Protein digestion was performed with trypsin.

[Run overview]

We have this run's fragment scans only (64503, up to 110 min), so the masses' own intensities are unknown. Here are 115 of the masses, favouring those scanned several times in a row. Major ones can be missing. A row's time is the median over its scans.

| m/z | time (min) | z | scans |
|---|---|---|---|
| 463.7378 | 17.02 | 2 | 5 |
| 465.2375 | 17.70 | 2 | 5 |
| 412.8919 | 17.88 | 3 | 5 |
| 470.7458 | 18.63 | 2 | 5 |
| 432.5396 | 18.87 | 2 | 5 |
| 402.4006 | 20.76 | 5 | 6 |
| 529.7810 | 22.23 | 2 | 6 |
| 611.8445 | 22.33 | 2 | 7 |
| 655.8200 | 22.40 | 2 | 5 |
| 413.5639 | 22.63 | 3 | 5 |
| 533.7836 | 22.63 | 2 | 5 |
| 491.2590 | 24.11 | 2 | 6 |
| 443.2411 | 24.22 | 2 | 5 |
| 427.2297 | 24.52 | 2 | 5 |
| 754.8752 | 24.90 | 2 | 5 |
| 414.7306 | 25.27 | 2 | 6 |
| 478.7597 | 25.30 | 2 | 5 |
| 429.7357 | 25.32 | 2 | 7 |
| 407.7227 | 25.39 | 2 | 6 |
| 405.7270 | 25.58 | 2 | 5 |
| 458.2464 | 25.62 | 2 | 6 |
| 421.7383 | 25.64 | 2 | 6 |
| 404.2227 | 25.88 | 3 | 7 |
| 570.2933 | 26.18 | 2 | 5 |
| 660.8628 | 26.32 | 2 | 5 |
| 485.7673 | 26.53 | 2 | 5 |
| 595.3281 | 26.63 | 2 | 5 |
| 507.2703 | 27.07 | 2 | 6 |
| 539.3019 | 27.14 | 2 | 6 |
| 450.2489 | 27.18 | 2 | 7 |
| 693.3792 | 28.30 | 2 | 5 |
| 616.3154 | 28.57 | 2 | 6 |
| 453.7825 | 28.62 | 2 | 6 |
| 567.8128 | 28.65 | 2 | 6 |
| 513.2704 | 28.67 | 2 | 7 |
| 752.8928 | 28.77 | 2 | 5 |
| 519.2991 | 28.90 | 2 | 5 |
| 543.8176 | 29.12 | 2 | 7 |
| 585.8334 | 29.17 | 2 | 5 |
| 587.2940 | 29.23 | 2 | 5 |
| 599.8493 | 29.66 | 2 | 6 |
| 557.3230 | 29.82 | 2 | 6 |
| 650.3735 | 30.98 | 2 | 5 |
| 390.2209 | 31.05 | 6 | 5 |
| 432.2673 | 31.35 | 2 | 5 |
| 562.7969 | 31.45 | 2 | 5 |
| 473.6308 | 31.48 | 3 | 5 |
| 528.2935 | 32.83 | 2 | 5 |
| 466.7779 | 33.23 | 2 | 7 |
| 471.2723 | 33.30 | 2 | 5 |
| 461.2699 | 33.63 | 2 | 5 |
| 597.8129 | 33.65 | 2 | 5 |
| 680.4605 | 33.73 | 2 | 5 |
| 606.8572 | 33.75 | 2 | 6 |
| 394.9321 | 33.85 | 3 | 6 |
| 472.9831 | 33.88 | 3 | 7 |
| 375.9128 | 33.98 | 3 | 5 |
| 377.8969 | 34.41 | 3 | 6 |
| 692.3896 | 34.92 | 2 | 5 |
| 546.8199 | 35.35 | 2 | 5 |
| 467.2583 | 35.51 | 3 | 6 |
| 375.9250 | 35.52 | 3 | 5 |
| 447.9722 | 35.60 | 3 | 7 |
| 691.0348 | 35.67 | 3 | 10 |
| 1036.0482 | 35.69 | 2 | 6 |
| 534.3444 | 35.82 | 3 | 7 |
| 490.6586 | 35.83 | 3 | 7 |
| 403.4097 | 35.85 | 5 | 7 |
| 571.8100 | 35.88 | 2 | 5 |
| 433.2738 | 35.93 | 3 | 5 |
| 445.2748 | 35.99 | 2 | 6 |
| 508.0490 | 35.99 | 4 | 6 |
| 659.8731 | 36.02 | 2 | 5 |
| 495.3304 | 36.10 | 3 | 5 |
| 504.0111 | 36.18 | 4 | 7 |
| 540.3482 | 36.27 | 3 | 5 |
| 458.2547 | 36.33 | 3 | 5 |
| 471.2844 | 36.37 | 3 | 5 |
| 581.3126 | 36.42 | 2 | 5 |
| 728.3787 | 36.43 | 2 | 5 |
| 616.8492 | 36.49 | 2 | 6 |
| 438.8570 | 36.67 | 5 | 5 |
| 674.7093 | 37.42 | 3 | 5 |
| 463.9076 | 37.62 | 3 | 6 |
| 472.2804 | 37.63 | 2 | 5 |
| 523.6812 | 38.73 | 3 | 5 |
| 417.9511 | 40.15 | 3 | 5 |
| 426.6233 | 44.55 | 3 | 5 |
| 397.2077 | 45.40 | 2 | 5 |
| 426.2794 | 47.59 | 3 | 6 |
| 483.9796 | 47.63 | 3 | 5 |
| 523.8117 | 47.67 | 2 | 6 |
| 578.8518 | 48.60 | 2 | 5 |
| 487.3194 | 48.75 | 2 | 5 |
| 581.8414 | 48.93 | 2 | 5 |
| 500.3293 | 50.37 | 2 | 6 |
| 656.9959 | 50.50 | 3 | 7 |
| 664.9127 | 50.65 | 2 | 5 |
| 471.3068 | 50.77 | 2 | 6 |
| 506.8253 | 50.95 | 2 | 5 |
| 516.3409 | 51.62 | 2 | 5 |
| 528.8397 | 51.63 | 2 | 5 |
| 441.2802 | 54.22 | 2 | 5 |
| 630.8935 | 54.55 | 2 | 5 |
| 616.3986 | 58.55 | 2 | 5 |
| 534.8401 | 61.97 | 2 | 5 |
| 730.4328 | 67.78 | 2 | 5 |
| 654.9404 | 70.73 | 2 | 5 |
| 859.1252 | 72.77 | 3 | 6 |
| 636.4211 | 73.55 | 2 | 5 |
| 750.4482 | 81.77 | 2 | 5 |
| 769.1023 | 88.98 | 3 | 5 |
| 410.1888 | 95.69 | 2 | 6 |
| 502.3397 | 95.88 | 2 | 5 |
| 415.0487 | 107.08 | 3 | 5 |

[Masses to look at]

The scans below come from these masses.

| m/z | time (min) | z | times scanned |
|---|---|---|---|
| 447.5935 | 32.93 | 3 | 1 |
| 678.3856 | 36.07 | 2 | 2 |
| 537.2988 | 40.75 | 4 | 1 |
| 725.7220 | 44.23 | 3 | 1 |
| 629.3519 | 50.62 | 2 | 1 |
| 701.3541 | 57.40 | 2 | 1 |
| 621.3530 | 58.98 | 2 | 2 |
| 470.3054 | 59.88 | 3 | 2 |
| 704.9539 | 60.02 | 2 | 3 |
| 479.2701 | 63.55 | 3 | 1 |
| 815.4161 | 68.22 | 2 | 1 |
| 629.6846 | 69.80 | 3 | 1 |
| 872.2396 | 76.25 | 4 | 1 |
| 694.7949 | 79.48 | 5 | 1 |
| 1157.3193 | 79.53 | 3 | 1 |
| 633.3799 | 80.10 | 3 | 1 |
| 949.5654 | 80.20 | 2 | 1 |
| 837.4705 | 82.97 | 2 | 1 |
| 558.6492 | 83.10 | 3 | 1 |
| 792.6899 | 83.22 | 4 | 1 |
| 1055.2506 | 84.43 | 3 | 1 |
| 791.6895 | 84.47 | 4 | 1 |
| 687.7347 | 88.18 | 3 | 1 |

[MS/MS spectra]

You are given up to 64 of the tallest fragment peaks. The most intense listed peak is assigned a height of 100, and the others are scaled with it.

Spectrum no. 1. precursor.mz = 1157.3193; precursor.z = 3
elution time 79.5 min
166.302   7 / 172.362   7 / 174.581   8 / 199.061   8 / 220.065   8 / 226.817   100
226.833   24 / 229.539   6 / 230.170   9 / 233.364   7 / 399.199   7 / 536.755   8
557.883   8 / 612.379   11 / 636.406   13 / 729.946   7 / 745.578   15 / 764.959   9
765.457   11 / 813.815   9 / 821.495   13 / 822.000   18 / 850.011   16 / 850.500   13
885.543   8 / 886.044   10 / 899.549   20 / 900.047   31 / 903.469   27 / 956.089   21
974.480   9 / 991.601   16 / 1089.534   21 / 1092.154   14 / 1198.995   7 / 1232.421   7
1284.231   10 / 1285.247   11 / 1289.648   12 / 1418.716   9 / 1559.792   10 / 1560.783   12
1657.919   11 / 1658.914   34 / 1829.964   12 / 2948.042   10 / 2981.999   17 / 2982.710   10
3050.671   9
Best candidate: [TMTpro]-GHIINK[TMTpro]GEAIGVIAAQSIGEPGTQLTMR
Est. probability: 90%
Fragment assignments: 903.469 y8, 1089.534 y10, 1289.648 y12, 1559.792 y15, 612.379 b3, 636.406 b6^2, 764.959 b9^2, 821.495 b10^2, 850.011 b11^2, 899.549 b12^2, 956.089 b13^2, 991.601 b14^2, 1284.231 b20^2, 536.755 y10-17^2, 765.457 b9^2 iso1, 822.000 b10^2 iso1, 900.047 b12^2 iso1, 1560.783 y15 iso1

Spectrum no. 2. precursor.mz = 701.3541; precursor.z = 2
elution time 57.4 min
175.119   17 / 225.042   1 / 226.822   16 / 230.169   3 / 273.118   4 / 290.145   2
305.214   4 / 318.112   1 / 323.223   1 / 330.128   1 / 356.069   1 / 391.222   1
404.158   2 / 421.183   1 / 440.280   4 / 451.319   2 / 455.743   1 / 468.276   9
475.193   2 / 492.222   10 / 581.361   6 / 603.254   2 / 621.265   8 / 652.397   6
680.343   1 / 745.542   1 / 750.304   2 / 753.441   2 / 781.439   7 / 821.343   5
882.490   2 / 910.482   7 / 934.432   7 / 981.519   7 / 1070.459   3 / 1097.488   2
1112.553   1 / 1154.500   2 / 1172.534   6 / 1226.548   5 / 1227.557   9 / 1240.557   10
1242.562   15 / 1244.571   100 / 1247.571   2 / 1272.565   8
Best candidate: [TMTpro]-YLAEQ[Deamidated]AMDR
Est. probability: 99%
Fragment assignments: 175.119 y1, 290.145 y2, 421.183 y3, 492.222 y4, 621.265 y5, 750.304 y6, 821.343 y7, 934.432 y8, 468.276 b1, 581.361 b2, 652.397 b3, 781.439 b4, 910.482 b5, 981.519 b6, 1112.553 b7, 273.118 y2-17, 404.158 y3-17, 475.193 y4-17, 603.254 y5-18, 440.280 a1, 753.441 a4, 882.490 a5, 318.112 int AMD, 330.128 int AEQ[Deamidated], 305.214 tag ion

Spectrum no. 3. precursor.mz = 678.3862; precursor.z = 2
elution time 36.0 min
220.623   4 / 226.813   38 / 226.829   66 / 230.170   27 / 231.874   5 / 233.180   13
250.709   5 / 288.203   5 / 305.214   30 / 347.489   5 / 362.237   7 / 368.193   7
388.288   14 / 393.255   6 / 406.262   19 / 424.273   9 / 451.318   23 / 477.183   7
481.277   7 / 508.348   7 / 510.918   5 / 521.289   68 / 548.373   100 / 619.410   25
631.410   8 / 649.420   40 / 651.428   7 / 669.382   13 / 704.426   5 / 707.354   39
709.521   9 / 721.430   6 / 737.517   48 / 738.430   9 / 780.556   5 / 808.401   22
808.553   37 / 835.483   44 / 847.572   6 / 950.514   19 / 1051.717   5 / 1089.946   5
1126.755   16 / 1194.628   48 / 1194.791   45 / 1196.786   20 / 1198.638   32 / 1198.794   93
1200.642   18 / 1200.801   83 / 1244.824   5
Best candidate: [TMTpro]-TN[Deamidated]ADTPK[TMTpro]
Est. probability: 98%
Fragment assignments: 451.318 y1, 548.373 y2, 649.420 y3, 835.483 y5, 950.514 y6, 406.262 b1, 521.289 b2, 707.354 b4, 808.401 b5, 631.410 y3-18, 669.382 precursor-18^2, 305.214 tag ion

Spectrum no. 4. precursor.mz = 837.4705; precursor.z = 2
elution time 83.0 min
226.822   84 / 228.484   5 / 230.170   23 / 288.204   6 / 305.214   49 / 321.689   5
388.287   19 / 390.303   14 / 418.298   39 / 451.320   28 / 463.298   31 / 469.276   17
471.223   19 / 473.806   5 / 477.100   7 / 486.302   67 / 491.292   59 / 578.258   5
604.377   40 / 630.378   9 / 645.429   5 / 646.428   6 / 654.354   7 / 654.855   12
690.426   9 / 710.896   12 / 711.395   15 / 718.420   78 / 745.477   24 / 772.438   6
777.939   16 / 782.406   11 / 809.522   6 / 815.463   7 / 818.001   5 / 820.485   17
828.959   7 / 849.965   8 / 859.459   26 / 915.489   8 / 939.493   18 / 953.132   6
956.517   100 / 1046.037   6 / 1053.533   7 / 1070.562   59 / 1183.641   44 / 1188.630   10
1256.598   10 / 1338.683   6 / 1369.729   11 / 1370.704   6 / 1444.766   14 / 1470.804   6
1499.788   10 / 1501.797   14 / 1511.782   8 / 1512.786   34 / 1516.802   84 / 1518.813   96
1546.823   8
Best candidate: [TMTpro]-WINPPFEPTIR
Est. probability: 99%
Fragment assignments: 288.204 y2, 486.302 y4, 859.459 y7, 956.517 y8, 1070.562 y9, 1183.641 y10, 491.292 b1, 604.377 b2, 718.420 b3, 815.463 b4, 1188.630 b7, 469.276 y4-17, 939.493 y8-17, 1053.533 y9-17, 463.298 a1, 690.426 a3, 828.959 precursor-17^2, 471.223 int PPFE, 305.214 tag ion

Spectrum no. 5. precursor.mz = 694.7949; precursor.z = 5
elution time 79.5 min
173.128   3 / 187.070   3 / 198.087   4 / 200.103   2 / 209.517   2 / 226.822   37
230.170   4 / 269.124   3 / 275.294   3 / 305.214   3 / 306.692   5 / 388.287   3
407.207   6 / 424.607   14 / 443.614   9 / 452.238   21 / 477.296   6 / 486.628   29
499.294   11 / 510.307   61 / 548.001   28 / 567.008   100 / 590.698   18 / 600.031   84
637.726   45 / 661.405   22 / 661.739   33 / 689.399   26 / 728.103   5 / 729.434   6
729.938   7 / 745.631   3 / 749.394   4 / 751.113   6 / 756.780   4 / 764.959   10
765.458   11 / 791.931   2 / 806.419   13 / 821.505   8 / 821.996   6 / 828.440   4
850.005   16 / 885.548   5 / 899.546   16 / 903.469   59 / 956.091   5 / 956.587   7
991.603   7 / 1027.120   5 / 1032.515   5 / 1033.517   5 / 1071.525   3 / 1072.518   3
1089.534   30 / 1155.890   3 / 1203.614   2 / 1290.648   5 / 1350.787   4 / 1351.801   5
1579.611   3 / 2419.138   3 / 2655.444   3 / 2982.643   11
The same neutral mass as scan 1, in a different charge state and at about the same time. Shared peaks include that scan's b9^2, b10^2, b11^2, b12^2, b13^2, b14^2, y8 and y10.
Best candidate: [TMTpro]-GHIINK[TMTpro]GEAIGVIAAQSIGEPGTQLTMR
Est. probability: 99%
Fragment assignments: 407.207 y3, 749.394 y6, 806.419 y7, 903.469 y8, 452.238 y8^2, 1032.515 y9, 1089.534 y10, 499.294 b2, 306.692 b3^2, 424.607 b6^3, 443.614 b7^3, 729.434 b8^2, 486.628 b8^3, 764.959 b9^2, 510.307 b9^3, 821.505 b10^2, 548.001 b10^3, 850.005 b11^2, 567.008 b11^3, 899.546 b12^2, 600.031 b12^3, 956.091 b13^2, 637.726 b13^3, 991.603 b14^2, 661.405 b14^3, 1027.120 b15^2, 756.780 b17^3, 1071.525 y10-18, 187.070 int GE, 200.103 int AQ, 305.214 tag ion, 661.739 b14^3 iso1, 729.938 b8^2 iso1, 765.458 b9^2 iso1, 956.587 b13^2 iso1, 1033.517 y9 iso1

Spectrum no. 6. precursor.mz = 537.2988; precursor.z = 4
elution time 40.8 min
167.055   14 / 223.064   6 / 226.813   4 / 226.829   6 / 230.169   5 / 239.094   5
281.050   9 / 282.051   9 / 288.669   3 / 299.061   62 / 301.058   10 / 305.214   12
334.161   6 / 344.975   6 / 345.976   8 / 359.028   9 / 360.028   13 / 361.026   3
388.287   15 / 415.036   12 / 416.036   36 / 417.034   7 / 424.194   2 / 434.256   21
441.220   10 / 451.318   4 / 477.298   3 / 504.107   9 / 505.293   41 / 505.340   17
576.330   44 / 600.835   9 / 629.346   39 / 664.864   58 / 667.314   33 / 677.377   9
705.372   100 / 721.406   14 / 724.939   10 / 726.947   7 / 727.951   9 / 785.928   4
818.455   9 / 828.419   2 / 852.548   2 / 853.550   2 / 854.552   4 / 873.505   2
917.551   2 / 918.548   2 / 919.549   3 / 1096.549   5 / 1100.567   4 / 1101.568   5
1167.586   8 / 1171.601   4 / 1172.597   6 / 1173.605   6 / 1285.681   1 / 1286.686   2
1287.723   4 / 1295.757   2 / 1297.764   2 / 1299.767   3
Best candidate: [TMTpro]-EAAEIAGTK[TMTpro]PEHER
Est. probability: 99%
Fragment assignments: 441.220 y3, 667.314 y5, 334.161 y5^2, 600.835 y7^2, 629.346 y8^2, 664.864 y9^2, 721.406 y10^2, 785.928 y11^2, 434.256 b1, 505.293 b2, 576.330 b3, 705.372 b4, 818.455 b5, 424.194 y3-17, 477.298 a2, 677.377 a4, 305.214 tag ion

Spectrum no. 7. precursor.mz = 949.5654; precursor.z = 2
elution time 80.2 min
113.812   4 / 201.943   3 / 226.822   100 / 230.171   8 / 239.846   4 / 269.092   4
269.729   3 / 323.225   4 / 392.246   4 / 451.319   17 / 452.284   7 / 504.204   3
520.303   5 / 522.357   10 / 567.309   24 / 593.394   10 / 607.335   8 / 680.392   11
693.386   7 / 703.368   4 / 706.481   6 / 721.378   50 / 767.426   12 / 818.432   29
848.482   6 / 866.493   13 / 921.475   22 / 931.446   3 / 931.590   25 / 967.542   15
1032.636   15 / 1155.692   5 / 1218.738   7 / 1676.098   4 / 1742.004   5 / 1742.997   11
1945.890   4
Best candidate: [TMTpro]-FDISVTPQLAAK[TMTpro]
Est. probability: 99%
Fragment assignments: 451.319 y1, 522.357 y2, 593.394 y3, 706.481 y4, 931.590 y6, 1032.636 y7, 1218.738 y9, 452.284 b1, 567.309 b2, 680.392 b3, 767.426 b4, 866.493 b5, 967.542 b6, 848.482 b5-18

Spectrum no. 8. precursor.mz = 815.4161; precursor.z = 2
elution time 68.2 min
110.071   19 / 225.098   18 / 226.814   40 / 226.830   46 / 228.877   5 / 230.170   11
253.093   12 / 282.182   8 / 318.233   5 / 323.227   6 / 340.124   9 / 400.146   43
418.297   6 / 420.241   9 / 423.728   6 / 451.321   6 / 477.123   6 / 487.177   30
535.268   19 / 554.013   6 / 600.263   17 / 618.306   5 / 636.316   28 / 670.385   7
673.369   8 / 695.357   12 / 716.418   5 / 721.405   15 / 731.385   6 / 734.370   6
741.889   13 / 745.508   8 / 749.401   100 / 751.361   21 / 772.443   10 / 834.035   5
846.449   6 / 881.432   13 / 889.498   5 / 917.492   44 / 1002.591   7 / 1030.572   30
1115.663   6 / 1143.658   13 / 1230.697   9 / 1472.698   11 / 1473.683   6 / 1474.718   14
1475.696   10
Best candidate: [TMTpro]-DDTIPAIISHDE
Est. probability: 99%
Fragment assignments: 400.146 y3, 487.177 y4, 600.263 y5, 881.432 y8, 420.241 b1, 535.268 b2, 636.316 b3, 749.401 b4, 846.449 b5, 917.492 b6, 1030.572 b7, 1143.658 b8, 1230.697 b9, 741.889 b11^2, 618.306 b3-18, 731.385 b4-18, 721.405 a4, 889.498 a6, 1115.663 a8, 225.098 int SH, 253.093 int HD, 282.182 int IPA, 340.124 int SHD, 110.071 immonium H

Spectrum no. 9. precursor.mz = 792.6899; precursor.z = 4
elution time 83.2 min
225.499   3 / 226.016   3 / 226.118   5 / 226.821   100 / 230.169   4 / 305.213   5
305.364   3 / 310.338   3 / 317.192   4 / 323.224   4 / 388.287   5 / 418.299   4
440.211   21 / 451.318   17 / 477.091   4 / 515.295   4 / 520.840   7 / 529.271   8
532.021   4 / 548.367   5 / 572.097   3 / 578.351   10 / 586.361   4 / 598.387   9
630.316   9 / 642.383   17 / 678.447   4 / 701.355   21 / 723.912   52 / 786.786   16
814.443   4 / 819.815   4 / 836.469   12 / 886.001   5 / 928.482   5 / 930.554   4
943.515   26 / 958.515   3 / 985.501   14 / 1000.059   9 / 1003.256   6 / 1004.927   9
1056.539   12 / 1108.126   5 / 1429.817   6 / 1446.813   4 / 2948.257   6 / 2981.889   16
Best candidate: [TMTpro]-W[Trp->Kynurenin]LK[TMTpro]DQYPQVDLIAGNLATPDAAR
Est. probability: 85%
Fragment assignments: 317.192 y3, 529.271 y5, 630.316 y6, 701.355 y7, 814.443 y8, 928.482 y9, 985.501 y10, 1056.539 y11, 520.840 b3^2, 578.351 b4^2, 642.383 b5^2, 1446.813 b6, 723.912 b6^2, 836.469 b8^2, 886.001 b9^2, 943.515 b10^2, 1000.059 b11^2, 226.118 int PQ, 440.211 int PQVD, 305.213 tag ion

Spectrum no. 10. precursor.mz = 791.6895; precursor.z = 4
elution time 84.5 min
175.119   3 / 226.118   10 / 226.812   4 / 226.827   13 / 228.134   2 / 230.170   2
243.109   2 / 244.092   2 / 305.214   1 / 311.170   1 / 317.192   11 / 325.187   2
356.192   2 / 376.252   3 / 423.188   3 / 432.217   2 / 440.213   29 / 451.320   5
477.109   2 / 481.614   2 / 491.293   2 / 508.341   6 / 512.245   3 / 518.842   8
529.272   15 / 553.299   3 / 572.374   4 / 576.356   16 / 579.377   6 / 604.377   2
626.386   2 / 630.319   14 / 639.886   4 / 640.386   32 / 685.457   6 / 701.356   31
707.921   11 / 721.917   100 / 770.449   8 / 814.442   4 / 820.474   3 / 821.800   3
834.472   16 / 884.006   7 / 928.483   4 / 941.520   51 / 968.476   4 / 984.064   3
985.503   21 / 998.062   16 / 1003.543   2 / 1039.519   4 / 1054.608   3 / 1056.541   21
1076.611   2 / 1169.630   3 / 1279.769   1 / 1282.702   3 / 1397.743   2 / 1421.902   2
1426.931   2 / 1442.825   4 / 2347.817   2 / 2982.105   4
Compared with scan 9, this peptide measures about 4.00 Da lighter. The peaks in common include scan 9's y3, y5, y6, y7, y8, y9, y10 and y11. Shifted by that mass, divided by the ion's charge: that scan's b3^2 to 518.842, b4^2 to 576.356, b5^2 to 640.386, b6 to 1442.825, b6^2 to 721.917.
Best candidate: [TMTpro]-WLK[TMTpro]DQYPQVDLIAGNLATPDAAR
Est. probability: 99%
Fragment assignments: 175.119 y1, 317.192 y3, 432.217 y4, 529.272 y5, 630.319 y6, 701.356 y7, 814.442 y8, 928.483 y9, 985.503 y10, 1056.541 y11, 1169.630 y12, 1282.702 y13, 1397.743 y14, 491.293 b1, 604.377 b2, 518.842 b3^2, 576.356 b4^2, 1279.769 b5, 640.386 b5^2, 1442.825 b6, 721.917 b6^2, 770.449 b7^2, 834.472 b8^2, 884.006 b9^2, 941.520 b10^2, 998.062 b11^2, 1054.608 b12^2, 512.245 y5-17, 968.476 y10-17, 1039.519 y11-17, 226.118 int PQ, 228.134 int QV, 243.109 int AGN, 244.092 int DQ, 325.187 int PQV, 356.192 int IAGN, 440.213 int PQVD, 553.299 int PQVDL, 305.214 tag ion

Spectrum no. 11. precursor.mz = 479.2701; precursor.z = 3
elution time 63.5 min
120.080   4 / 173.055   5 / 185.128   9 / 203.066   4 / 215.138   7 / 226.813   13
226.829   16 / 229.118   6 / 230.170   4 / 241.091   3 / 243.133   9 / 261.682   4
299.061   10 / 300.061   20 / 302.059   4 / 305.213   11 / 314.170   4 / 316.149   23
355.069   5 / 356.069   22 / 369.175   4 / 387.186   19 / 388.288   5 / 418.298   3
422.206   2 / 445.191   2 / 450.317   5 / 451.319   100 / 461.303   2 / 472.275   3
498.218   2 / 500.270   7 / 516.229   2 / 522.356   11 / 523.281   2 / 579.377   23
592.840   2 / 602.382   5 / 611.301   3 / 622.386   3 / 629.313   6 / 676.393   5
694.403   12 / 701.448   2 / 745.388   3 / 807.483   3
Best candidate: SDLALELDGAK[TMTpro]
Est. probability: 99%
Fragment assignments: 451.319 y1, 522.356 y2, 261.682 y2^2, 579.377 y3, 694.403 y4, 807.483 y5, 203.066 b2, 316.149 b3, 387.186 b4, 500.270 b5, 629.313 b6, 676.393 y4-18, 369.175 b4-18, 611.301 b6-18, 472.275 a5, 173.055 int DG, 185.128 int LA, 215.138 int LE-28, 229.118 int DL, 243.133 int LE, 314.170 int ALE, 305.213 tag ion

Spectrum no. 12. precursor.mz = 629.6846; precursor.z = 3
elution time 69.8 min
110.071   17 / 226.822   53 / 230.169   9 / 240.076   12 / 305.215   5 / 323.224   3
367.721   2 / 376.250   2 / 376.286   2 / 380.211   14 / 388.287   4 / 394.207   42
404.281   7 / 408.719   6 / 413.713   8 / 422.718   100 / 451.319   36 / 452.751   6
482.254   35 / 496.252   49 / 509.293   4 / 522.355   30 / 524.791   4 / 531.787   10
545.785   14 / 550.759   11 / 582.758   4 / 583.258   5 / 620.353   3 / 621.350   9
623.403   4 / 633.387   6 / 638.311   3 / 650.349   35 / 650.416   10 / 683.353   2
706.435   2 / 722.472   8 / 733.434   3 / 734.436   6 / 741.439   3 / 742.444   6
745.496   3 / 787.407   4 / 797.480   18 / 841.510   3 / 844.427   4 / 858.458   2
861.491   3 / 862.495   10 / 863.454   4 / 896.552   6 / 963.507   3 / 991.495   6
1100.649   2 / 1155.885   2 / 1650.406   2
Best candidate: [TMTpro]-VMDHGFVFQAK[TMTpro]
Est. probability: 99%
Fragment assignments: 451.319 y1, 522.355 y2, 650.416 y3, 797.480 y4, 896.552 y5, 1100.649 y7, 404.281 b1, 650.349 b3, 787.407 b4, 394.207 b4^2, 844.427 b5, 422.718 b5^2, 991.495 b6, 496.252 b6^2, 545.785 b7^2, 683.353 b9^2, 633.387 y3-17, 413.713 b5-18^2, 376.286 a1, 963.507 a6, 110.071 immonium H, 305.215 tag ion
Probable co-eluting peptide: [TMTpro]-TTNIQWVYQK[TMTpro]/3 at m/z 630.36, with 621.350 b3, 734.436 b4, 742.444 y3, 841.510 y4, 862.495 b5

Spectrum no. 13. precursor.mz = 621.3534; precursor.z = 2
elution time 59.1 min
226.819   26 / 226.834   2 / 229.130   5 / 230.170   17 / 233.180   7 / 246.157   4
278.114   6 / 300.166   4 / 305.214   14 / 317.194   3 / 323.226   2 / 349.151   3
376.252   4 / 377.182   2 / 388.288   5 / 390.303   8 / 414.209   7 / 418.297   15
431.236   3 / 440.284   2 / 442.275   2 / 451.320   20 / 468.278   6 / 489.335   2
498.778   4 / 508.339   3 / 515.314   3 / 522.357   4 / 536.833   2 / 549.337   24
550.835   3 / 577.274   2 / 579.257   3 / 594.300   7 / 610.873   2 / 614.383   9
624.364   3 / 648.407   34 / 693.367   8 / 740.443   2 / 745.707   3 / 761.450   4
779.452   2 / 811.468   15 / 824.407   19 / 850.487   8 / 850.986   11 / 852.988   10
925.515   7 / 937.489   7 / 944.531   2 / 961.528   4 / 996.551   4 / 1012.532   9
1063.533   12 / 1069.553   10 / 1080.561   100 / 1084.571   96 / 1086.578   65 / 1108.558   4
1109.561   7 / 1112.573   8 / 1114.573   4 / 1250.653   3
Best candidate: [TMTpro]-LMVYNAAR
Est. probability: 99%
Fragment assignments: 246.157 y2, 317.194 y3, 431.236 y4, 594.300 y5, 693.367 y6, 824.407 y7, 418.297 b1, 549.337 b2, 648.407 b3, 811.468 b4, 925.515 b5, 996.551 b6, 229.130 y2-17, 300.166 y3-17, 414.209 y4-17, 577.274 y5-17, 390.303 a1, 349.151 int YNA, 377.182 int VYN, 305.214 tag ion

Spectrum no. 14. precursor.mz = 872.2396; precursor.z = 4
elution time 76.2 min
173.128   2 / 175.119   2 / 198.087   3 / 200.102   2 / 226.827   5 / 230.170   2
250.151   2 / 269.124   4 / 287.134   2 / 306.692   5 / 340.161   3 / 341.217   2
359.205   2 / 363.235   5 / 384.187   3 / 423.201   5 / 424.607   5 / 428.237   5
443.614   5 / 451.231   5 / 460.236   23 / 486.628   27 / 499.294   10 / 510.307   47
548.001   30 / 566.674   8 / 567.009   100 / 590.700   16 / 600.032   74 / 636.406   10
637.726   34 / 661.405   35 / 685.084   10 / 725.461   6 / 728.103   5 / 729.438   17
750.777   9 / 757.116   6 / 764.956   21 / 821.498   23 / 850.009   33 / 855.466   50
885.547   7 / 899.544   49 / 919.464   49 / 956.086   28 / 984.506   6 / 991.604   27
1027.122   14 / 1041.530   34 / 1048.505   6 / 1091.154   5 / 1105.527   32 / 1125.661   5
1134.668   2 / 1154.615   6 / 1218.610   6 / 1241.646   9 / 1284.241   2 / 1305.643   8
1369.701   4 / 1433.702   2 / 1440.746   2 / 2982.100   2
Against scan 5, the neutral mass is about 15.99 Da heavier. Shared peaks include scan 5's b11^3, b12^2, b12^3, b13^2, b13^3, b14^2, b14^3 and b15^2. Moved by the same mass, divided by the ion's charge: scan 5's y3 to 423.201, y8 to 919.464, y8^2 to 460.236, y9 to 1048.505, y10 to 1105.527.
Best candidate: [TMTpro]-GHIINK[TMTpro]GEAIGVIAAQSIGEPGTQLTM[Oxidation]R
Est. probability: 99%
Fragment assignments: 175.119 y1, 423.201 y3, 919.464 y8, 460.236 y8^2, 1048.505 y9, 1105.527 y10, 1218.610 y11, 1305.643 y12, 1433.702 y13, 499.294 b2, 250.151 b2^2, 306.692 b3^2, 725.461 b4, 363.235 b4^2, 636.406 b6^2, 424.607 b6^3, 443.614 b7^3, 729.438 b8^2, 486.628 b8^3, 764.956 b9^2, 510.307 b9^3, 821.498 b10^2, 548.001 b10^3, 850.009 b11^2, 567.009 b11^3, 899.544 b12^2, 600.032 b12^3, 956.086 b13^2, 637.726 b13^3, 991.604 b14^2, 661.405 b14^3, 1027.122 b15^2, 685.084 b15^3, 1091.154 b16^2, 1134.668 b17^2, 1284.241 b20^2, 359.205 y3-64, 855.466 y8-64, 428.237 y8-64^2, 451.231 y8-18^2, 984.506 y9-64, 1041.530 y10-64, 1154.615 y11-64, 1241.646 y12-64, 1369.701 y13-64, 1440.746 y14-64, 1125.661 b17-18^2, 200.102 int AQ, 269.124 int AQS-18, 287.134 int AQS, 341.217 int IIN, 384.187 int PGTQ

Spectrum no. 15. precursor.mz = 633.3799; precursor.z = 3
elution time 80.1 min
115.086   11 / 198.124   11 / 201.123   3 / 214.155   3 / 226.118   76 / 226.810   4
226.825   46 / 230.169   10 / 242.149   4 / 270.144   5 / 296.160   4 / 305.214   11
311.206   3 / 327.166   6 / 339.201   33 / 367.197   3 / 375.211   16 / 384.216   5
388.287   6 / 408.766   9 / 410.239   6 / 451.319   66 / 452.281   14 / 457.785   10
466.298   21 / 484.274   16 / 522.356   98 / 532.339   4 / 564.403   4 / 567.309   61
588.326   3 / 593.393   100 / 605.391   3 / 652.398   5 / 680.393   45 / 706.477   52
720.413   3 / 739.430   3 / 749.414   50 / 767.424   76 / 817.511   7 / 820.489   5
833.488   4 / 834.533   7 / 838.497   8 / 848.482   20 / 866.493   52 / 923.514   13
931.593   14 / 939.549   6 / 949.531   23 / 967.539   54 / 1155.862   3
Same neutral mass as scan 7, at another charge and at about the same time. Recurring here: scan 7's b4, b5, b6, y1, y2, y3, y4 and y6.
Best candidate: [TMTpro]-FDISVTPQLAAK[TMTpro]
Est. probability: 99%
Fragment assignments: 451.319 y1, 522.356 y2, 593.393 y3, 706.477 y4, 834.533 y5, 931.593 y6, 466.298 y6^2, 452.281 b1, 567.309 b2, 680.393 b3, 767.424 b4, 866.493 b5, 967.539 b6, 817.511 y5-17, 457.785 y6-17^2, 749.414 b4-18, 848.482 b5-18, 949.531 b6-18, 652.398 a3, 739.430 a4, 838.497 a5, 939.549 a6, 198.124 int PQ-28, 201.123 int IS, 214.155 int QL-28, 226.118 int PQ, 242.149 int QL, 327.166 int TPQ, 339.201 int PQL, 410.239 int PQLA, 305.214 tag ion

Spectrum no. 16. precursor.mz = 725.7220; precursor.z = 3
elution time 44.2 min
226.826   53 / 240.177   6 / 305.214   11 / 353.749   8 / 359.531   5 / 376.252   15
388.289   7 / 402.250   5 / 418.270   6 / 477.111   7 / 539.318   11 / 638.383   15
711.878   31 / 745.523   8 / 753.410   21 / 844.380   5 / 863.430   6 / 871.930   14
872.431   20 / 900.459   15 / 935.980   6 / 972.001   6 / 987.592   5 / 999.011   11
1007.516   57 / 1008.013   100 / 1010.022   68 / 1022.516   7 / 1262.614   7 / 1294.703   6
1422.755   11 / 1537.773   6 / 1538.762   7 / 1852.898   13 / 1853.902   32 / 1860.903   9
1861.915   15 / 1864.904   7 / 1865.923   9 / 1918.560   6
Best candidate: [TMTpro]-AYVDSQNEEEVRK[TMTpro]
Est. probability: 99%
Fragment assignments: 353.749 y3^2, 418.270 y4^2, 1422.755 y9, 711.878 y9^2, 1537.773 y10, 900.459 y12^2, 376.252 b1, 539.318 b2, 638.383 b3, 753.410 b4, 305.214 tag ion

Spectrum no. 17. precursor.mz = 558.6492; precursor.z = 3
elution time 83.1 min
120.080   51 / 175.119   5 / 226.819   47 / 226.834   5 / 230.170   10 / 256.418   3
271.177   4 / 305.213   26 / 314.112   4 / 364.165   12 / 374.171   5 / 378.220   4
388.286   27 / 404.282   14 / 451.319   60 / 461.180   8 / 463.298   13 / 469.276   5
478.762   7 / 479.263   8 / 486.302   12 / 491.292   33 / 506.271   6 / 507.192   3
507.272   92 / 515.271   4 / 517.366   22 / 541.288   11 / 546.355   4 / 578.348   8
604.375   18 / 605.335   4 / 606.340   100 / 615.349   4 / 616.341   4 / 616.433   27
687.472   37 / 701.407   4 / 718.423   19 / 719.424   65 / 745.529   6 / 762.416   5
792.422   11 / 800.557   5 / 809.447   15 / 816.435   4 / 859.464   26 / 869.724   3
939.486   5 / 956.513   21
Same neutral mass as scan 4, at another charge and at about the same time. Shared peaks include scan 4's b1, b2, b3, y4, y7 and y8.
Best candidate: [TMTpro]-WINPPFEPTIR
Est. probability: 99%
Fragment assignments: 175.119 y1, 486.302 y4, 615.349 y5, 762.416 y6, 859.464 y7, 956.513 y8, 478.762 y8^2, 491.292 b1, 604.375 b2, 718.423 b3, 271.177 y2-17, 469.276 y4-17, 939.486 y8-17, 463.298 a1, 374.171 int PFE, 120.080 immonium F, 305.213 tag ion, 479.263 y8^2 iso1

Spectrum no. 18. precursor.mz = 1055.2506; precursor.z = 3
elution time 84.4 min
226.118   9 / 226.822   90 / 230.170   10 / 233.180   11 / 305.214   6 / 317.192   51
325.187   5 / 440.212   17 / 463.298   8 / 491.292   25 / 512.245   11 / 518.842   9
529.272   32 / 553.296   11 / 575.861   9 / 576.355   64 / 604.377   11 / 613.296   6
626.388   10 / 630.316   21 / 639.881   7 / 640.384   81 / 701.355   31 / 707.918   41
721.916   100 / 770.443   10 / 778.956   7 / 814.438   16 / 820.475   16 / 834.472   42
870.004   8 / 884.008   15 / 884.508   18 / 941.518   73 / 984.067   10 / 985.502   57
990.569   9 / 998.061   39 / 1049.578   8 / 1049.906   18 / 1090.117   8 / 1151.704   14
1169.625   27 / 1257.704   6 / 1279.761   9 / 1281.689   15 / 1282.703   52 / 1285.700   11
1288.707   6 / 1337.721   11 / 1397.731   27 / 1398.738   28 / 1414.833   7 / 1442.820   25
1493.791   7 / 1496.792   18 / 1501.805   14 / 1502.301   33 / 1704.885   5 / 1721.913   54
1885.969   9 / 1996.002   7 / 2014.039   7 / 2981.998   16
Same neutral mass as scan 10, at another charge and at about the same time. Recurring here: scan 10's y5, y6, y7, y8, y10, y12, y13 and y14.
Best candidate: [TMTpro]-WLK[TMTpro]DQYPQVDLIAGNLATPDAAR
Est. probability: 99%
Fragment assignments: 317.192 y3, 529.272 y5, 630.316 y6, 701.355 y7, 814.438 y8, 985.502 y10, 1169.625 y12, 1282.703 y13, 1397.731 y14, 1496.792 y15, 1721.913 y17, 491.292 b1, 604.377 b2, 518.842 b3^2, 1151.704 b4, 576.355 b4^2, 1279.761 b5, 640.384 b5^2, 1442.820 b6, 721.916 b6^2, 770.443 b7^2, 834.472 b8^2, 884.008 b9^2, 941.518 b10^2, 998.061 b11^2, 1090.117 b13^2, 512.245 y5-17, 613.296 y6-17, 1704.885 y17-17, 1996.002 y19-17, 463.298 a1, 1414.833 a6, 1049.578 precursor-17^3, 226.118 int PQ, 325.187 int PQV, 440.212 int PQVD, 553.296 int PQVDL, 305.214 tag ion, 884.508 b9^2 iso1, 1049.906 precursor-17^3 iso1, 1398.738 y14 iso1

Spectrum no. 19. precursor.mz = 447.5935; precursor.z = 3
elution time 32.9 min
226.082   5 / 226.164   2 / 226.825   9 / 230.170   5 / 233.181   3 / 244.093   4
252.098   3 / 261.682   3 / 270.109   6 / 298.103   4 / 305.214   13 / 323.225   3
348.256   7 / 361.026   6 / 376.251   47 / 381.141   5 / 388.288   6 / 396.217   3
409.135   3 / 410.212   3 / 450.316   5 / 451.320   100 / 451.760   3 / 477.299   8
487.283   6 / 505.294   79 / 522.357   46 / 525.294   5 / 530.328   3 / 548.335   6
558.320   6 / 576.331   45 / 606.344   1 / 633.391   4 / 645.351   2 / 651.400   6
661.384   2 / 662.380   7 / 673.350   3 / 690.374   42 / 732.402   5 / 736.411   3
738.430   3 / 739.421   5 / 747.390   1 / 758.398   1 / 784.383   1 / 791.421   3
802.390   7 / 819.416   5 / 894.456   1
Best candidate: [TMTpro]-AEANEAK[TMTpro]
Est. probability: 95%
Fragment assignments: 451.320 y1, 226.164 y1^2, 522.357 y2, 261.682 y2^2, 651.400 y3, 376.251 b1, 505.294 b2, 576.331 b3, 690.374 b4, 819.416 b5, 633.391 y3-18, 487.283 b2-18, 558.320 b3-18, 673.350 b4-17, 802.390 b5-17, 348.256 a1, 477.299 a2, 548.335 a3, 662.380 a4, 791.421 a5, 226.082 int NE-18, 244.093 int NE, 305.214 tag ion

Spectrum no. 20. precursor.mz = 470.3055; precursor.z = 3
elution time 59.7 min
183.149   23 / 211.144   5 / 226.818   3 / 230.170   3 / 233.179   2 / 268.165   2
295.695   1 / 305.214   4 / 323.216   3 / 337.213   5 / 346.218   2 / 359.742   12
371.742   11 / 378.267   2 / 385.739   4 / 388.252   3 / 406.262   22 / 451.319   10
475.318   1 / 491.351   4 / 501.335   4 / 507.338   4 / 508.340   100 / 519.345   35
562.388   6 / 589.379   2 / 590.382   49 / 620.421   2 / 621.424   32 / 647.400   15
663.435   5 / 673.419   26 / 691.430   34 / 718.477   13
Best candidate: [TMTpro]-TLATPIGK[TMTpro]
Est. probability: 99%
Fragment assignments: 451.319 y1, 508.340 y2, 621.424 y3, 718.477 y4, 359.742 y4^2, 406.262 b1, 519.345 b2, 590.382 b3, 691.430 b4, 501.335 b2-18, 673.419 b4-18, 378.267 a1, 491.351 a2, 562.388 a3, 663.435 a4, 183.149 int PI-28, 211.144 int PI, 268.165 int PIG, 305.214 tag ion

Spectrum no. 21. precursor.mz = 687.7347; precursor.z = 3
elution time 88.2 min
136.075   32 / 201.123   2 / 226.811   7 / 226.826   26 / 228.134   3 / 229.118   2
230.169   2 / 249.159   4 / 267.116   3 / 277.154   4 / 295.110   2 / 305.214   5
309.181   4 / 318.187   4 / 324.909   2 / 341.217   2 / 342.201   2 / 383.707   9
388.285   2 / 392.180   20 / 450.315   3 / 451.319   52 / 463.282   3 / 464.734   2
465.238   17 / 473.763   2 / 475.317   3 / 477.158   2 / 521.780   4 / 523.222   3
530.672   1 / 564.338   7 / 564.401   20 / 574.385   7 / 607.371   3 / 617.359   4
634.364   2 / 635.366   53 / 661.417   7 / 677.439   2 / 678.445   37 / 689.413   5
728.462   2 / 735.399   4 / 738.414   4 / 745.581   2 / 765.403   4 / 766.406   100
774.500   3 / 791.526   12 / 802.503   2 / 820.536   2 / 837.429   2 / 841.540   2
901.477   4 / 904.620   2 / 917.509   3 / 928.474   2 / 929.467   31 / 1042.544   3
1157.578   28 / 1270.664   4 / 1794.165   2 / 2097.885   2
Best candidate: [TMTpro]-GTTAMYLDLINIK[TMTpro]
Est. probability: 99%
Fragment assignments: 451.319 y1, 564.401 y2, 678.445 y3, 791.526 y4, 904.620 y5, 463.282 b2, 635.366 b4, 766.406 b5, 929.467 b6, 1042.544 b7, 1157.578 b8, 1270.664 b9, 661.417 y3-17, 774.500 y4-17, 617.359 b4-18, 607.371 a4, 738.414 a5, 901.477 a6, 201.123 int LD-28, 228.134 int IN, 229.118 int LD, 249.159 int YL-28, 267.116 int MY-28, 277.154 int YL, 295.110 int MY, 341.217 int LIN, 342.201 int LDL, 392.180 int YLD, 523.222 int MYLD, 136.075 immonium Y, 305.214 tag ion

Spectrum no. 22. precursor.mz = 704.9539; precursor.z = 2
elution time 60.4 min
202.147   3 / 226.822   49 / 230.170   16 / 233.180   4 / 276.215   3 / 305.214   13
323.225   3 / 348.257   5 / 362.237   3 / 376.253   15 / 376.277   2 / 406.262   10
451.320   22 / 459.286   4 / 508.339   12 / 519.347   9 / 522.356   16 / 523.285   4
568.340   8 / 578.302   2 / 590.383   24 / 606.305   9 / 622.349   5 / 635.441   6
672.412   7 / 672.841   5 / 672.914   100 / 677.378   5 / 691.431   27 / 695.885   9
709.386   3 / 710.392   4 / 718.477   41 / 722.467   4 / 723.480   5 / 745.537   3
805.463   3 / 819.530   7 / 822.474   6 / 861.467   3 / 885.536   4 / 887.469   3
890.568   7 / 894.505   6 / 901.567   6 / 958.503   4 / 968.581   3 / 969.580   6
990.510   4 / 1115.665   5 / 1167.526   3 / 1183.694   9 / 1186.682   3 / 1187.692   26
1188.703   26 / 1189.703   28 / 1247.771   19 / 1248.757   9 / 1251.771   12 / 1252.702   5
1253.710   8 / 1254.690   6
Same neutral mass as scan 20, in a different charge state. The peaks in common include scan 20's b1, b2, b3, b4, y1, y2 and y4.
Best candidate: [TMTpro]-TLATPIGK[TMTpro]
Est. probability: 99%
Fragment assignments: 451.320 y1, 508.339 y2, 718.477 y4, 819.530 y5, 890.568 y6, 406.262 b1, 519.347 b2, 590.383 b3, 691.431 b4, 901.567 b6, 305.214 tag ion

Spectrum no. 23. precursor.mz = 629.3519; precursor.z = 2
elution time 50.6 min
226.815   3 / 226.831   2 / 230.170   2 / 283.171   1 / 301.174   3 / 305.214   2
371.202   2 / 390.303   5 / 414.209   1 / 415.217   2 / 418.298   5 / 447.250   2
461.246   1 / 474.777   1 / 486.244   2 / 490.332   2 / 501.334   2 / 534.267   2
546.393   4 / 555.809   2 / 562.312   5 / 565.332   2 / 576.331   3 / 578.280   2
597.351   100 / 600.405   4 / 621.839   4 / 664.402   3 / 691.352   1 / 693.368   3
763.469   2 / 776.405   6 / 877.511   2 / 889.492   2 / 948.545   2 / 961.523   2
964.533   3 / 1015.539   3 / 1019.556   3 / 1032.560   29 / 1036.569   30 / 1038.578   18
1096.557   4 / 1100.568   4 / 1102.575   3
Against scan 13, the neutral mass is about 16.00 Da heavier. Recurring here: scan 13's b1 and y6. Moved by the same mass: scan 13's b2 to 565.332, b3 to 664.402.
Best candidate: [TMTpro]-LM[Oxidation]VYNAAR
Est. probability: 90%
Fragment assignments: 693.368 y6, 418.298 b1, 565.332 b2, 664.402 b3, 414.209 y4-17, 776.405 y7-64, 501.334 b2-64, 600.405 b3-64, 763.469 b4-64, 877.511 b5-64, 948.545 b6-64, 390.303 a1, 597.351 precursor-64^2, 305.214 tag ion

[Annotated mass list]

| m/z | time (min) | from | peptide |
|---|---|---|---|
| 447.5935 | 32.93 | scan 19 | [TMTpro]-AEANEAK[TMTpro] |
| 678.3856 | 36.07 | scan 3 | [TMTpro]-TN[Deamidated]ADTPK[TMTpro] |
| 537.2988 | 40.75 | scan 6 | [TMTpro]-EAAEIAGTK[TMTpro]PEHER |
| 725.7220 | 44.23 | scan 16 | [TMTpro]-AYVDSQNEEEVRK[TMTpro] |
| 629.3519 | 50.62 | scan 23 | [TMTpro]-LM[Oxidation]VYNAAR |
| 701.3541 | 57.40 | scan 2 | [TMTpro]-YLAEQ[Deamidated]AMDR |
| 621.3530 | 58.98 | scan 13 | [TMTpro]-LMVYNAAR |
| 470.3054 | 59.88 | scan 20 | [TMTpro]-TLATPIGK[TMTpro] |
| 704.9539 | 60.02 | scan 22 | [TMTpro]-TLATPIGK[TMTpro] |
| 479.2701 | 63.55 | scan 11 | SDLALELDGAK[TMTpro] |
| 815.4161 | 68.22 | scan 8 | [TMTpro]-DDTIPAIISHDE |
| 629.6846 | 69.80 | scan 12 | [TMTpro]-VMDHGFVFQAK[TMTpro] |
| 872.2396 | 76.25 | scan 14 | [TMTpro]-GHIINK[TMTpro]GEAIGVIAAQSIGEPGTQLTM[Oxidation]R |
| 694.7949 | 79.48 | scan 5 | [TMTpro]-GHIINK[TMTpro]GEAIGVIAAQSIGEPGTQLTMR |
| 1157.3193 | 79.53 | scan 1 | [TMTpro]-GHIINK[TMTpro]GEAIGVIAAQSIGEPGTQLTMR |
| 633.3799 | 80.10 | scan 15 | [TMTpro]-FDISVTPQLAAK[TMTpro] |
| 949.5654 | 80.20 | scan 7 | [TMTpro]-FDISVTPQLAAK[TMTpro] |
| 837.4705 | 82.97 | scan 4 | [TMTpro]-WINPPFEPTIR |
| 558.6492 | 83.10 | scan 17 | [TMTpro]-WINPPFEPTIR |
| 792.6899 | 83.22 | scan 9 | [TMTpro]-W[Trp->Kynurenin]LK[TMTpro]DQYPQVDLIAGNLATPDAAR |
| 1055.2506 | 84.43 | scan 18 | [TMTpro]-WLK[TMTpro]DQYPQVDLIAGNLATPDAAR |
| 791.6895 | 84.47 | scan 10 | [TMTpro]-WLK[TMTpro]DQYPQVDLIAGNLATPDAAR |
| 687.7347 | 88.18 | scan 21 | [TMTpro]-GTTAMYLDLINIK[TMTpro] |